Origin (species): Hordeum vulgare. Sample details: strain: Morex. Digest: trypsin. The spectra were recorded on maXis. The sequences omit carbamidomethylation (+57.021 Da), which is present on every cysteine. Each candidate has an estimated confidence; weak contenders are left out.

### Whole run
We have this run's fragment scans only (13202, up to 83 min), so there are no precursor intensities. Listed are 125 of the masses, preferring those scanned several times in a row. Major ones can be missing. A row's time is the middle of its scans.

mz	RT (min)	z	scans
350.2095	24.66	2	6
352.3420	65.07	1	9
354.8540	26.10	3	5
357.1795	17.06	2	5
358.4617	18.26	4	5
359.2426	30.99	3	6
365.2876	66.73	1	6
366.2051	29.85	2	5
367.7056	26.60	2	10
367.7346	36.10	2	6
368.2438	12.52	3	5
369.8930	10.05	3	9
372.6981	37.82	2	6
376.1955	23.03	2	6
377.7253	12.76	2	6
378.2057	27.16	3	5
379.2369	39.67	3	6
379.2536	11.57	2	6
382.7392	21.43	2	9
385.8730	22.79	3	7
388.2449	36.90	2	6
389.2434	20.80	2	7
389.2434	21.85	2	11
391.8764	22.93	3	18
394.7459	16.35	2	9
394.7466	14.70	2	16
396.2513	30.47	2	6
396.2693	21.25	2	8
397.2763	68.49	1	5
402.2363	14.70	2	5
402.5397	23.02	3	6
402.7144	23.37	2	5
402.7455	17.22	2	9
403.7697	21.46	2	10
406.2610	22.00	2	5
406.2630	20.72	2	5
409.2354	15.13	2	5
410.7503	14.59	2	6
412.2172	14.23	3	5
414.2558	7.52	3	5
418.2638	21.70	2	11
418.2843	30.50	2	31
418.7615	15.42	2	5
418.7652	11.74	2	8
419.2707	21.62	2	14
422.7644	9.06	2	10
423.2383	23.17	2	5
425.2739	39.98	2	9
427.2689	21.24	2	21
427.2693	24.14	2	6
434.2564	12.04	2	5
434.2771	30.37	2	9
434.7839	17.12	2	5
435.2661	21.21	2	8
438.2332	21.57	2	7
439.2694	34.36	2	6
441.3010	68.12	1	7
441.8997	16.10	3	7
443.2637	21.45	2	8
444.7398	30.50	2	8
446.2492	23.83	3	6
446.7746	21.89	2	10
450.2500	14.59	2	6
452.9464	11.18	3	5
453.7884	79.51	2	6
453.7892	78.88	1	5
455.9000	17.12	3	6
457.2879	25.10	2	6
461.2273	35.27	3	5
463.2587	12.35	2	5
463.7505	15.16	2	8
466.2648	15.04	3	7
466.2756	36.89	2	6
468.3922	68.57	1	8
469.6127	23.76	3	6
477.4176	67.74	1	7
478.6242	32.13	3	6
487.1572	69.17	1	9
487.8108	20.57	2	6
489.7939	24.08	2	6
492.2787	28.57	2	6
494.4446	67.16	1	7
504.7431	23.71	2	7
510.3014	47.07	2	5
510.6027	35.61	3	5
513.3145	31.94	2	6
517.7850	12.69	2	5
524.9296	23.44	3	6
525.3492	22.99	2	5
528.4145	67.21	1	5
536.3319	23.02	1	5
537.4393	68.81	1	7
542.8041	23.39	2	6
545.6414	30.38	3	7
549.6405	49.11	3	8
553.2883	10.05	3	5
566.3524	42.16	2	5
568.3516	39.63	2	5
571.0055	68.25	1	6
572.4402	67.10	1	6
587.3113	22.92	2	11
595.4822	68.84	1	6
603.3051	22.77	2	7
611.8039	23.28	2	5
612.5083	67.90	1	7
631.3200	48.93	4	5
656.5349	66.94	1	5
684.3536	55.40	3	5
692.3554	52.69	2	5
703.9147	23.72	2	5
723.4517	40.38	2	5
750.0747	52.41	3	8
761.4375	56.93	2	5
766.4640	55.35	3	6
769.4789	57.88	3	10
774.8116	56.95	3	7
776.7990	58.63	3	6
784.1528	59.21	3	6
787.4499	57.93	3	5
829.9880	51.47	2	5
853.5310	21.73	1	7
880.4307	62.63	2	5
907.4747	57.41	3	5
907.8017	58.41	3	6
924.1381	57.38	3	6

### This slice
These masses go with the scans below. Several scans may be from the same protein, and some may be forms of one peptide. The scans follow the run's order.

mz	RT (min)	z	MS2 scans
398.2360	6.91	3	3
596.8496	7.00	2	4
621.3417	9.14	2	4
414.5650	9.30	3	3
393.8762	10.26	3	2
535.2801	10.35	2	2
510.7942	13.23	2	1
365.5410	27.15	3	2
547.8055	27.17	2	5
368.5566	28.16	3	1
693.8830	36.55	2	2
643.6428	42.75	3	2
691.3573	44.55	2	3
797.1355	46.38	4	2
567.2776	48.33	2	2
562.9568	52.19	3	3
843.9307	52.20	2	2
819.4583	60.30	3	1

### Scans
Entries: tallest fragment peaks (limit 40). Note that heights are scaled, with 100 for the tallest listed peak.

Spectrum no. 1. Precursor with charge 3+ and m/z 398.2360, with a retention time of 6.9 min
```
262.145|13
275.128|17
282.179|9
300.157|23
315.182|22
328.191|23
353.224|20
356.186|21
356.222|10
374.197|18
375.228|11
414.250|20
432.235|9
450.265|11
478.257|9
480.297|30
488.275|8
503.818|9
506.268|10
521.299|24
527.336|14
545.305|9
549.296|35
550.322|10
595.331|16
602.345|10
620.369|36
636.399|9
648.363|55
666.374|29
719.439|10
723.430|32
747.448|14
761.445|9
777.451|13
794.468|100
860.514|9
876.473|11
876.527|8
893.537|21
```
Best candidate: ADLVASRPHVK - confident
Protein: glutathione transferase (LOC123445351, F2D4L0)
Identified fragments: 300.16 = b3, 315.18 = internal ASR, 328.19 = internal DLV, 414.25 = internal VASR, 478.26 = internal SRPH, 480.30 = y4, 503.82 = y9++, 636.40 = y5, 723.43 = y6, 794.47 = y7, 893.54 = y8

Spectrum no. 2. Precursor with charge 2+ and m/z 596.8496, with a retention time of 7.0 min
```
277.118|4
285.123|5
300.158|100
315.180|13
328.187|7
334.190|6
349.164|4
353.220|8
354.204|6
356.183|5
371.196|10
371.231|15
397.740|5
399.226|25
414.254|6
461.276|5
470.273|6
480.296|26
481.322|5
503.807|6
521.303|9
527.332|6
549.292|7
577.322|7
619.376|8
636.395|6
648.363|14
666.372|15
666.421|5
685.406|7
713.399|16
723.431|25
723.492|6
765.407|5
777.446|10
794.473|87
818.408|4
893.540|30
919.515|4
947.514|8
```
Same neutral mass as scan 1, at another charge and at about the same time. Recurring here: that scan's b3, y4, y5, y6, y7, y8 and y9++.
Best candidate: ADLVASRPHVK - confident
Protein: glutathione transferase (LOC123445351, F2D4L0)
Identified fragments: 300.16 = b3, 315.18 = internal ASR, 328.19 = internal DLV, 334.19 = internal PHV, 353.22 = y6-H2O++, 371.23 = a4, 397.74 = y7++, 399.23 = b4, 470.27 = b5, 480.30 = y4, 503.81 = y9++, 619.38 = y5-NH3, 636.40 = y5, 685.41 = a7, 713.40 = b7, 723.43 = y6, 777.45 = y7-NH3, 794.47 = y7, 893.54 = y8, 919.52 = a9, 947.51 = b9

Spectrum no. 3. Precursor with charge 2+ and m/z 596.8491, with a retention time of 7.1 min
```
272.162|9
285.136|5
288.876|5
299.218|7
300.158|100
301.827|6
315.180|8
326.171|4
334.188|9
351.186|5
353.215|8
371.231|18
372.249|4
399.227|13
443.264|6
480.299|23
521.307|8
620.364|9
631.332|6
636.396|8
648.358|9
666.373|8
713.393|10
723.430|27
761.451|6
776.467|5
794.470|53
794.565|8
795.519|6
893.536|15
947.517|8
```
Same precursor as scan 2 and at about the same time. Recurring here: that scan's b4, b7, b9, y4, y5, y6, y7 and y8.
Best candidate: ADLVASRPHVK - confident
Protein: glutathione transferase (LOC123445351, F2D4L0)
Identified fragments: 272.16 = a3, 300.16 = b3, 315.18 = internal ASR, 334.19 = internal PHV, 353.22 = y6-H2O++, 371.23 = a4, 399.23 = b4, 480.30 = y4, 636.40 = y5, 713.39 = b7, 723.43 = y6, 776.47 = y7-H2O, 794.47 = y7, 893.54 = y8, 947.52 = b9

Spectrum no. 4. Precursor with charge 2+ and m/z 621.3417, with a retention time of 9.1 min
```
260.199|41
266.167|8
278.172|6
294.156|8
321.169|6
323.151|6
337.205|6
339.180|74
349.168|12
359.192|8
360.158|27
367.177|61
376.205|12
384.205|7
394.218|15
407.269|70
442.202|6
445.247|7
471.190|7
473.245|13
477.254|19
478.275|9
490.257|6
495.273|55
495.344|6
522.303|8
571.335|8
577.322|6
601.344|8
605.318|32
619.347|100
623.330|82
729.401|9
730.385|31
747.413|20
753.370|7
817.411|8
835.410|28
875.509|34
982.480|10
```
Best candidate: TGAHKQPDFLK - confident
Protein: glutathione transferase (LOC123445351, F2D4L0)
Identified fragments: 260.20 = y2, 339.18 = a4, 349.17 = b4-H2O, 360.16 = internal PDF, 367.18 = b4, 407.27 = y3, 473.25 = internal PDFL, 477.25 = b5-H2O, 495.27 = b5, 522.30 = y4, 601.34 = y5-H2O, 605.32 = b6-H2O, 619.35 = y5, 623.33 = b6, 729.40 = y6-H2O, 730.39 = y6-NH3, 747.41 = y6, 817.41 = b8-H2O, 835.41 = b8, 875.51 = y7, 982.48 = b9

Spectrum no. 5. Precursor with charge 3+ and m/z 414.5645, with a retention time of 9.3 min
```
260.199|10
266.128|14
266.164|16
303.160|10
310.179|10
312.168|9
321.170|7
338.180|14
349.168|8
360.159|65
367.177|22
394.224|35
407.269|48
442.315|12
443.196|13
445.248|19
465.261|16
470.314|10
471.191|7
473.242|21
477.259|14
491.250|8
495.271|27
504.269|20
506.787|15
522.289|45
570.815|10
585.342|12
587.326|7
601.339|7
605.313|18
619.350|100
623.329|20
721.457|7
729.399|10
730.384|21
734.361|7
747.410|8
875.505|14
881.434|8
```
Same neutral mass as scan 4, in a different charge state and at about the same time. The peaks in common include scan 4's b4, b5, b6, y2, y3, y5, y6 and y7.
Best candidate: TGAHKQPDFLK - confident
Protein: glutathione transferase (LOC123445351, F2D4L0)
Identified fragments: 260.20 = y2, 266.13 = internal GAH, 266.16 = internal HK, 303.16 = b6-H2O++, 310.18 = y5++, 312.17 = b6++, 349.17 = b4-H2O, 360.16 = internal PDF, 367.18 = b4, 394.22 = internal HKQ, 407.27 = y3, 465.26 = internal AHKQ, 473.24 = internal PDFL, 477.26 = b5-H2O, 495.27 = b5, 506.79 = y8++, 570.82 = y10++, 601.34 = y5-H2O, 619.35 = y5, 623.33 = b6, 729.40 = y6-H2O, 730.38 = y6-NH3, 747.41 = y6, 875.51 = y7

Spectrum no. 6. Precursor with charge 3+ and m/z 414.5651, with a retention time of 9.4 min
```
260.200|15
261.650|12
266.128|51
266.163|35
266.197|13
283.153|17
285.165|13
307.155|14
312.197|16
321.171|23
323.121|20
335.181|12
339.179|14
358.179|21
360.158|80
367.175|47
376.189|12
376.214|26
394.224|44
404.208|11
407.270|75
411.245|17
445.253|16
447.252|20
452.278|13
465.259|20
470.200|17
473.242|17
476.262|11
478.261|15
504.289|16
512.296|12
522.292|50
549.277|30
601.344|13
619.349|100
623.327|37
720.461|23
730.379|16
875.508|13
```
The same precursor as scan 5 and at about the same time. Recurring here: that scan's b4, b6, y2, y3, y5 and y7.
Best candidate: TGAHKQPDFLK - probable
Protein: glutathione transferase (LOC123445351, F2D4L0)
Identified fragments: 260.20 = y2, 261.65 = y4++, 266.13 = internal GAH, 339.18 = a4, 360.16 = internal PDF, 367.18 = b4, 376.19 = internal DFL, 394.22 = internal HKQ, 407.27 = y3, 465.26 = internal AHKQ, 473.24 = internal PDFL, 504.29 = y4-H2O, 522.29 = y4, 601.34 = y5-H2O, 619.35 = y5, 623.33 = b6, 730.38 = y6-NH3, 875.51 = y7

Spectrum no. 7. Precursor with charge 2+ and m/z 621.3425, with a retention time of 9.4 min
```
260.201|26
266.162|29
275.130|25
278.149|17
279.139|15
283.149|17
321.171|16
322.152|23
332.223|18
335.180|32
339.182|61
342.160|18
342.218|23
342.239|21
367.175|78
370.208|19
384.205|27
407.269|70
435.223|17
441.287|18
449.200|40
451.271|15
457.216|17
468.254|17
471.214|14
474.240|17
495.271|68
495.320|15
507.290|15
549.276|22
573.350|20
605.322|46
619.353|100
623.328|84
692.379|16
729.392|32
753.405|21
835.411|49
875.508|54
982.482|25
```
Same neutral mass as scan 5, in a different charge state and at about the same time. Shared peaks include scan 5's b4, b5, b6, y2, y3, y5 and y7.
Best candidate: TGAHKQPDFLK - confident
Protein: glutathione transferase (LOC123445351, F2D4L0)
Identified fragments: 260.20 = y2, 266.16 = internal HK, 339.18 = a4, 367.18 = b4, 407.27 = y3, 495.27 = b5, 605.32 = b6-H2O, 619.35 = y5, 623.33 = b6, 729.39 = y6-H2O, 835.41 = b8, 875.51 = y7, 982.48 = b9

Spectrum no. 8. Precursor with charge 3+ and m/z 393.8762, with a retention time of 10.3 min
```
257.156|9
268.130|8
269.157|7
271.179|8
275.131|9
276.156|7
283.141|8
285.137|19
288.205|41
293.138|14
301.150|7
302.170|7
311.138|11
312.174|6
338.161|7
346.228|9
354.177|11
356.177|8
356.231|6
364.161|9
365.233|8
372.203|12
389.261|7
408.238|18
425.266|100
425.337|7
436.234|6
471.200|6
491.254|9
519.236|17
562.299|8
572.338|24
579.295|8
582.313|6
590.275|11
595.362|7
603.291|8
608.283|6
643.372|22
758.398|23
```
Best candidate: (fo)-HAGKDAFHLR - probable
Protein: Predicted protein (F2EIG4)
Identified fragments: 271.18 = y2-NH3, 285.14 = internal FH, 288.21 = y2, 356.18 = internal AFH, 408.24 = y3-NH3, 425.27 = y3, 471.20 = internal DAFH, 519.24 = b5-H2O, 572.34 = y4, 590.28 = b6-H2O, 608.28 = b6, 643.37 = y5, 758.40 = y6

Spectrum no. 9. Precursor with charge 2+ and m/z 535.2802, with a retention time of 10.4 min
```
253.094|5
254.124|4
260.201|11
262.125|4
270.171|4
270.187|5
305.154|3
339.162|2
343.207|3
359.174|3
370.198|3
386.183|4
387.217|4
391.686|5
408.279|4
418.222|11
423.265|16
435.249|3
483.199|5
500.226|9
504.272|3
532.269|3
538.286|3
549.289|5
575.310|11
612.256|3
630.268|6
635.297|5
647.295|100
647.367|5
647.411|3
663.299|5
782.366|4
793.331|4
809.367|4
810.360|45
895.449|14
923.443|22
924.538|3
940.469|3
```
Best candidate: FNRNDYLK - confident
Protein: Predicted protein (F2EIG4)
Identified fragments: 260.20 = y2, 262.13 = b2, 386.18 = internal RND, 418.22 = b3, 423.27 = y3, 500.23 = internal NRND, 504.27 = a4, 532.27 = b4, 538.29 = y4, 630.27 = b5-NH3, 647.30 = b5, 782.37 = a6, 793.33 = b6-NH3, 810.36 = b6, 895.45 = a7, 923.44 = b7

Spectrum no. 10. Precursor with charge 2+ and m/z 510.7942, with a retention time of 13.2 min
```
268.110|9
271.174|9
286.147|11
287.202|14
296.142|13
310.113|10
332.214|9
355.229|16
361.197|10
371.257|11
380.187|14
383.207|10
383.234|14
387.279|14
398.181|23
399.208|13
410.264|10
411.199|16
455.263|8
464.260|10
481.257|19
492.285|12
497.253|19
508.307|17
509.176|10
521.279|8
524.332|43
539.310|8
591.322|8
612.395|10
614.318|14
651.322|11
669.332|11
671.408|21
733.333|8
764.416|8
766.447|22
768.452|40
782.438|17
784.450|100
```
Best candidate: no reliable match

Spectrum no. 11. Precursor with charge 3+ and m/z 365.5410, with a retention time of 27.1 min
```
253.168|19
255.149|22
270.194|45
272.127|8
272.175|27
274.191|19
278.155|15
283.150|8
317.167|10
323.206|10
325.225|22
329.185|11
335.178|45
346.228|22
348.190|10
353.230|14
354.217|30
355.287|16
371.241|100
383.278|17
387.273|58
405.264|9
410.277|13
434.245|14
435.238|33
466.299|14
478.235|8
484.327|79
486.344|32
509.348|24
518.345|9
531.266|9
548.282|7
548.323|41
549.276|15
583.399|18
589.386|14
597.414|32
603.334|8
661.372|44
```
Best candidate: IRIYDVGMK - confident
Protein: Predicted protein (F2EIG4)
Identified fragments: 253.17 = b2-NH3, 270.19 = b2, 272.13 = internal DVG, 278.16 = y2, 317.17 = y3-H2O, 335.18 = y3, 355.29 = a3, 383.28 = b3, 434.25 = y4, 531.27 = y5-H2O, 548.28 = internal RIYD, 549.28 = y5, 661.37 = b5

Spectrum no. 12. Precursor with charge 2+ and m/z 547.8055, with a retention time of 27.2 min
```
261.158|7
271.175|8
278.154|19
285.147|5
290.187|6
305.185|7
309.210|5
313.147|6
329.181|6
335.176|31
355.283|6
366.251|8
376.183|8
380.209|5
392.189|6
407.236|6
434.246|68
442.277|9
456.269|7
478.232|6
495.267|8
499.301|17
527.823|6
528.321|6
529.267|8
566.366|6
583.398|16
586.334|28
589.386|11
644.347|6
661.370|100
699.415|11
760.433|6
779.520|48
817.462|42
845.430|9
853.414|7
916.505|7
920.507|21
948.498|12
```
The same neutral mass as scan 11, in a different charge state and at about the same time. The peaks in common include that scan's b5, y2, y3 and y4.
Best candidate: IRIYDVGMK - probable
Protein: Predicted protein (F2EIG4)
Identified fragments: 278.15 = y2, 335.18 = y3, 355.28 = a3, 366.25 = b3-NH3, 434.25 = y4, 644.35 = b5-NH3, 661.37 = b5, 760.43 = b6, 817.46 = b7, 920.51 = a8, 948.50 = b8

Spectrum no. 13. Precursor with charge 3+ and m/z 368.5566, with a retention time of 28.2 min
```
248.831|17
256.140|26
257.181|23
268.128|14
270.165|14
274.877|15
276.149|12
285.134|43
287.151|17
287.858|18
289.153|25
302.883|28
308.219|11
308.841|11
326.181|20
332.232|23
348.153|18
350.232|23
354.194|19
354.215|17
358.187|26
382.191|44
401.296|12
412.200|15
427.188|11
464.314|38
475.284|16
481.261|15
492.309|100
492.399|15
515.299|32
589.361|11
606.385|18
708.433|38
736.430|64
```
Best candidate: unknown

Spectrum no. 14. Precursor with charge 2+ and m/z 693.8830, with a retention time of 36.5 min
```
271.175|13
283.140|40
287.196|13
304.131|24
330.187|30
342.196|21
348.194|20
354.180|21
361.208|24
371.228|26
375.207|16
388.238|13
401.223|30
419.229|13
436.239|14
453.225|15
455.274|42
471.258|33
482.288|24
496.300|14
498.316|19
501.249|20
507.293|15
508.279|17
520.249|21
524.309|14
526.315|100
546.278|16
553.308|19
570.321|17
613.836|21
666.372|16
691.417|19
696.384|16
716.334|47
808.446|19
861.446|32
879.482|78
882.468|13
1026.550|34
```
Best candidate: LANRAPGQAFLSAA - confident
Protein: Predicted protein (F2EIG4)
Identified fragments: 271.18 = a3, 283.14 = internal PGQ, 348.19 = internal FLS, 354.18 = internal APGQ, 361.21 = y4, 419.23 = internal AFLS, 455.27 = b4, 498.32 = a5, 501.25 = internal PGQAF, 508.28 = y5, 526.32 = b5, 570.32 = b11++, 613.84 = b12++, 808.45 = b8, 861.45 = y9, 879.48 = b9, 1026.55 = b10

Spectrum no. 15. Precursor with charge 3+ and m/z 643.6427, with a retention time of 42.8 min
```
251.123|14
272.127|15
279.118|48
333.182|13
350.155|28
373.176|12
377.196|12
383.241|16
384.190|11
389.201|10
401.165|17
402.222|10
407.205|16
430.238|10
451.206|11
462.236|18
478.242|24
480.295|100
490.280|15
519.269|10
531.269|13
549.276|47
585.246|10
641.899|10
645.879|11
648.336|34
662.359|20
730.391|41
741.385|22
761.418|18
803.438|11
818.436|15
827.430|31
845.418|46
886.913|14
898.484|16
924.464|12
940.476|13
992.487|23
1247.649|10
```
Best candidate: GVDEFSHCVHLVSWEK - confident
Protein: Predicted protein (F2EIG4)
Identified fragments: 272.13 = b3, 373.18 = a4, 401.17 = b4, 462.24 = y3, 490.28 = y8-H2O++, 549.28 = y4, 648.34 = y5, 761.42 = y6, 886.91 = y14++, 898.48 = y7

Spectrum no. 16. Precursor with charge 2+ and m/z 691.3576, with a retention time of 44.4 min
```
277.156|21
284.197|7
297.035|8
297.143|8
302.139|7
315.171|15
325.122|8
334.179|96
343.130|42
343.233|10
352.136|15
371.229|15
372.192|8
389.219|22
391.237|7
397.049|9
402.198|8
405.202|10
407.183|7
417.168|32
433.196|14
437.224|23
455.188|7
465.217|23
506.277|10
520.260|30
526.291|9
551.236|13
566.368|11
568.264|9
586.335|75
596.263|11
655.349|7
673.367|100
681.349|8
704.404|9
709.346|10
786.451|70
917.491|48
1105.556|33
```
Best candidate: LYGMMLSPNVTR - confident
Protein: glutathione transferase (LOC123445351, F2D4L0)
Identified fragments: 277.16 = b2, 315.17 = internal NVT, 334.18 = b3, 352.14 = internal YGM, 433.20 = internal GMML, 437.22 = a4, 465.22 = b4, 568.26 = a5, 586.34 = y5, 596.26 = b5, 673.37 = y6, 681.35 = a6, 709.35 = b6, 786.45 = y7, 917.49 = y8, 1105.56 = y10

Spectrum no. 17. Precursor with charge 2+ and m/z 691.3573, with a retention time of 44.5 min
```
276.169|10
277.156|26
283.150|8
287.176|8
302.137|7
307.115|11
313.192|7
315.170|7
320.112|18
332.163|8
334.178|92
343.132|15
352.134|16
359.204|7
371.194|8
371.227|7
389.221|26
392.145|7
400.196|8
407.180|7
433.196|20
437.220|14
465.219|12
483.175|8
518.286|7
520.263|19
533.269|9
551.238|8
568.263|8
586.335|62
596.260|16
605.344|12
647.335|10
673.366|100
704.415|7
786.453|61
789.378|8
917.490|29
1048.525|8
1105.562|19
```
The same precursor as scan 16 and at about the same time. Shared peaks include scan 16's b3, b4, b5, y5, y6, y7, y8 and y10.
Best candidate: LYGMMLSPNVTR - confident
Protein: glutathione transferase (LOC123445351, F2D4L0)
Identified fragments: 276.17 = y2, 277.16 = b2, 315.17 = internal NVT, 320.11 = internal GMM, 334.18 = b3, 352.13 = internal YGM, 433.20 = internal GMML, 465.22 = b4, 483.18 = internal YGMM, 568.26 = a5, 586.34 = y5, 596.26 = b5, 673.37 = y6, 786.45 = y7, 917.49 = y8, 1048.53 = y9, 1105.56 = y10

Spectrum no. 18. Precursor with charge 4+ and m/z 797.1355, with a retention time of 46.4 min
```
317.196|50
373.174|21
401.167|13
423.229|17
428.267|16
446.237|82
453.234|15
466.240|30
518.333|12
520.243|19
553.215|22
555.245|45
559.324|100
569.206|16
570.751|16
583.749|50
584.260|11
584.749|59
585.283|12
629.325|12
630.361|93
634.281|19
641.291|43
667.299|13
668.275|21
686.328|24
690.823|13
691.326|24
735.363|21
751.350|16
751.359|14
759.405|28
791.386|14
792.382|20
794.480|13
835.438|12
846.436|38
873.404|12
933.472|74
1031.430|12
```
Best candidate: GVDEFSHCVHLVSWEKENVSSEALEAAR - probable
Protein: Predicted protein (F2EIG4)
Identified fragments: 317.20 = y3, 373.17 = a4, 401.17 = b4, 446.24 = y4, 559.32 = y5, 584.75 = b10++, 630.36 = y6, 641.29 = b11++, 690.82 = b12++, 759.41 = y7, 846.44 = y8, 933.47 = y9, 1031.43 = b9

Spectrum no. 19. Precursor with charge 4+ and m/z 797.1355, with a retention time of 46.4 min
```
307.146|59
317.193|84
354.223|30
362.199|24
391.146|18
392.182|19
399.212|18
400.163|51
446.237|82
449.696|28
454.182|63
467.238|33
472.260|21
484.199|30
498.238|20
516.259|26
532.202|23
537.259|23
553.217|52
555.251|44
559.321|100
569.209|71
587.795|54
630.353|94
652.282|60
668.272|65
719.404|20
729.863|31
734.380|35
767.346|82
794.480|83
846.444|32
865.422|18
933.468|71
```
Same precursor as scan 18 and at about the same time. Recurring here: scan 18's y3, y4, y5, y6, y8 and y9.
Best candidate: GVDEFSHCVHLVSWEKENVSSEALEAAR - possible
Protein: Predicted protein (F2EIG4), if the peptide is right
Identified fragments: 317.19 = y3, 446.24 = y4, 467.24 = y9++, 484.20 = internal SHCV, 532.20 = internal FSHC, 559.32 = y5, 630.35 = y6, 846.44 = y8, 933.47 = y9

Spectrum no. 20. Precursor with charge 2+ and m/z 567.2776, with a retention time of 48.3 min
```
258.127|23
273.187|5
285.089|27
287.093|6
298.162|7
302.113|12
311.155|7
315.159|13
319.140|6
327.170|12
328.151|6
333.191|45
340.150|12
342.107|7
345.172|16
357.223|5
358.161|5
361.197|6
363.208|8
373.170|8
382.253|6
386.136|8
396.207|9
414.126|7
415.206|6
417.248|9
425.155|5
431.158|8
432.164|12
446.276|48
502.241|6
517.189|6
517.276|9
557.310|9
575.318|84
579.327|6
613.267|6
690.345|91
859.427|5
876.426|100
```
Best candidate: AWWDEISAR - confident
Protein: glutathione transferase (LOC123445351, F2D4L0)
Identified fragments: 258.13 = b2, 333.19 = y3, 340.15 = internal DEI-H2O, 345.17 = internal WW-CO, 358.16 = internal DEI, 373.17 = internal WW, 431.16 = internal WDE, 446.28 = y4, 557.31 = y5-H2O, 575.32 = y5, 690.35 = y6, 876.43 = y7

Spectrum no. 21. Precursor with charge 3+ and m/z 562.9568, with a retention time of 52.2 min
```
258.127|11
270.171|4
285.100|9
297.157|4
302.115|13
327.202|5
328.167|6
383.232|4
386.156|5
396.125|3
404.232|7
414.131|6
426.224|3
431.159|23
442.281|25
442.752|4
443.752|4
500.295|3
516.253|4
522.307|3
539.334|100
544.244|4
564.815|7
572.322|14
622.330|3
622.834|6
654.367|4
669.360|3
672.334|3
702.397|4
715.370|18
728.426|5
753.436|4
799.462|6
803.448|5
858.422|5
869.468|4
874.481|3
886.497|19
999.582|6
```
Against scan 20, the neutral mass is about 553.31 Da heavier. Shared peaks include that scan's b2. Moved by the same mass: scan 20's y3 to 886.50 (y8 here), y4 to 999.58 (y9 here).
Best candidate: AWWDEISARPAWAK - confident
Protein: glutathione transferase (LOC123445351, F2D4L0)
Identified fragments: 258.13 = b2, 404.23 = y3, 431.16 = internal WDE, 443.75 = y8++, 500.30 = y9++, 544.24 = internal WDEI, 564.82 = y10++, 572.32 = y5, 622.33 = y11++, 715.37 = y12++, 728.43 = y6, 799.46 = y7, 869.47 = y8-NH3, 886.50 = y8, 999.58 = y9
Likely also present: MIPTKPMVVETFATYPPLGR (4+, m/z 562.81): 442.28 = y4, 539.33 = y5, 702.40 = y6, 803.45 = y7, 874.48 = y8

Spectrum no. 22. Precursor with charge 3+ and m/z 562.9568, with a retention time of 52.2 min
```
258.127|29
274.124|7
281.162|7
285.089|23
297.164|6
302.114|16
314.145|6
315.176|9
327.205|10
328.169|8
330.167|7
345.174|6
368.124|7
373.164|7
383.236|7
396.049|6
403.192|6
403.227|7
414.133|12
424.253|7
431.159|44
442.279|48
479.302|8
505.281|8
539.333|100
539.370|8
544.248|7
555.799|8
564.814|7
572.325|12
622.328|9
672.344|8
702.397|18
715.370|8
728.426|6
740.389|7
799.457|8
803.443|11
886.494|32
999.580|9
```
The same precursor as scan 21 and at about the same time. The peaks in common include scan 21's y5, y6, y7, y8, y9, y10++, y11++ and y12++.
Best candidate: AWWDEISARPAWAK - confident
Protein: glutathione transferase (LOC123445351, F2D4L0)
Identified fragments: 258.13 = b2, 330.17 = internal EIS, 431.16 = internal WDE, 544.25 = internal WDEI, 564.81 = y10++, 572.33 = y5, 622.33 = y11++, 715.37 = y12++, 728.43 = y6, 799.46 = y7, 886.49 = y8, 999.58 = y9
Likely also present: MIPTKPMVVETFATYPPLGR (4+, m/z 562.81): 442.28 = y4, 539.33 = y5, 702.40 = y6, 803.44 = y7

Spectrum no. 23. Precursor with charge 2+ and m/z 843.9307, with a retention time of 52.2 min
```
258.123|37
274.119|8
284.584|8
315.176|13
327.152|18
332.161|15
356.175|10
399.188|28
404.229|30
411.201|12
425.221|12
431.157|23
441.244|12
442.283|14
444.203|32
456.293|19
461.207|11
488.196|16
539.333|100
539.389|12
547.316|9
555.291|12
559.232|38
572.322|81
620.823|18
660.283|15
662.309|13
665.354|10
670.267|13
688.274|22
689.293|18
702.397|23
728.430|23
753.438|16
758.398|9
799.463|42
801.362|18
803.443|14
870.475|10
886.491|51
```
The same neutral mass as scan 21, at another charge and at about the same time. The peaks in common include scan 21's b2, y3, y5, y6, y7 and y8.
Best candidate: AWWDEISARPAWAK - confident
Protein: glutathione transferase (LOC123445351, F2D4L0)
Identified fragments: 258.12 = b2, 315.18 = internal SAR, 404.23 = y3, 431.16 = internal WDE, 444.20 = b3, 488.20 = internal WWD, 555.29 = y5-NH3, 559.23 = b4, 572.32 = y5, 660.28 = a5, 670.27 = b5-H2O, 688.27 = b5, 728.43 = y6, 799.46 = y7, 801.36 = b6, 886.49 = y8

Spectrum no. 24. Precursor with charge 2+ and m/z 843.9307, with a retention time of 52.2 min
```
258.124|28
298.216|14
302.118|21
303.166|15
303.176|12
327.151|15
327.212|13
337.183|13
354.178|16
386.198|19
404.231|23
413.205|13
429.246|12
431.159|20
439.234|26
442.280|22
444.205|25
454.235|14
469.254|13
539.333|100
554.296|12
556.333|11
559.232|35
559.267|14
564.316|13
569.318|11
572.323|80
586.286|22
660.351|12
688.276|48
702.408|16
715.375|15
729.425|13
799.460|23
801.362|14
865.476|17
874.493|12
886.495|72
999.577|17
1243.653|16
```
The same precursor as scan 23 and at about the same time. The peaks in common include that scan's b3, b4, b5, b6, y3, y5, y7 and y8.
Best candidate: AWWDEISARPAWAK - confident
Protein: glutathione transferase (LOC123445351, F2D4L0)
Identified fragments: 258.12 = b2, 302.12 = internal WD, 404.23 = y3, 431.16 = internal WDE, 444.21 = b3, 559.23 = b4, 572.32 = y5, 688.28 = b5, 715.38 = y12++, 799.46 = y7, 801.36 = b6, 886.50 = y8, 999.58 = y9, 1243.65 = y11

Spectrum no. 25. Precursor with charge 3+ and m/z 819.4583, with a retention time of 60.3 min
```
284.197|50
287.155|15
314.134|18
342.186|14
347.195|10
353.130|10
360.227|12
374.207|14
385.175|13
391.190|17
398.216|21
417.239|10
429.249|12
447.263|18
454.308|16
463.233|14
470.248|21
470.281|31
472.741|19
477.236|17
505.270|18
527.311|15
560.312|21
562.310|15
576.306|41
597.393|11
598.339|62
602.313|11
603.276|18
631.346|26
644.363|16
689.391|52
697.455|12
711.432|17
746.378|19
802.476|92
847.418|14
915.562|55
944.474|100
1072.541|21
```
Best candidate: ALVYELLIKPMLGAPTDAAEVNK - confident
Protein: glutathione transferase (LOC123445351, F2D4L0)
Identified fragments: 284.20 = b3, 314.13 = internal PTD, 342.19 = internal PML, 360.23 = y3, 385.18 = internal APTD, 429.25 = b4-H2O, 447.26 = b4, 470.25 = internal PMLGA, 470.28 = internal IKPM, 472.74 = y9++, 505.27 = internal LVYE, 560.31 = y5, 576.31 = b5, 631.35 = y6, 689.39 = b6, 746.38 = y7, 802.48 = b7, 847.42 = y8, 915.56 = b8, 944.47 = y9, 1072.54 = y11

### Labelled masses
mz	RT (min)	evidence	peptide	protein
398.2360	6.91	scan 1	ADLVASRPHVK	glutathione transferase (F2D4L0)
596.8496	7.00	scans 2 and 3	ADLVASRPHVK	glutathione transferase (F2D4L0)
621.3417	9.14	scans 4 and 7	TGAHKQPDFLK	glutathione transferase (F2D4L0)
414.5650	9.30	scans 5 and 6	TGAHKQPDFLK	glutathione transferase (F2D4L0)
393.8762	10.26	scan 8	(fo)-HAGKDAFHLR	Predicted protein (F2EIG4)
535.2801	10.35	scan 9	FNRNDYLK	Predicted protein (F2EIG4)
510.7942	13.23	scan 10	not assigned	-
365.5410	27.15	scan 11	IRIYDVGMK	Predicted protein (F2EIG4)
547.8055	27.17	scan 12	IRIYDVGMK	Predicted protein (F2EIG4)
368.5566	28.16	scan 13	not assigned	-
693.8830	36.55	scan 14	LANRAPGQAFLSAA	Predicted protein (F2EIG4)
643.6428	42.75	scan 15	GVDEFSHCVHLVSWEK	Predicted protein (F2EIG4)
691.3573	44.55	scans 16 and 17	LYGMMLSPNVTR	glutathione transferase (F2D4L0)
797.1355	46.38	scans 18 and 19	GVDEFSHCVHLVSWEKENVSSEALEAAR	Predicted protein (F2EIG4)
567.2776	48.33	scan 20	AWWDEISAR	glutathione transferase (F2D4L0)
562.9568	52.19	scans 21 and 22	AWWDEISARPAWAK	glutathione transferase (F2D4L0)
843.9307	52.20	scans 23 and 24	AWWDEISARPAWAK	glutathione transferase (F2D4L0)
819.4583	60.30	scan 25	ALVYELLIKPMLGAPTDAAEVNK	glutathione transferase (F2D4L0)

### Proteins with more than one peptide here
- Scans 1, 2, 3, 4, 5, 6, 7, 16, 17, 20, 21, 22, 23, 24 and 25: 6 peptides of glutathione transferase (LOC123445351, F2D4L0). These scans cover residues 6-17, 38-48, 109-131 and 179-203 of its 214 residues.
- Scans 8, 9, 11, 12, 14, 15 and 18: 6 peptides of Predicted protein (F2EIG4). These scans cover residues 56-64, 67-94, 104-113, 201-208 and 231-244 of its 244 residues. Scan 19 may belong here too.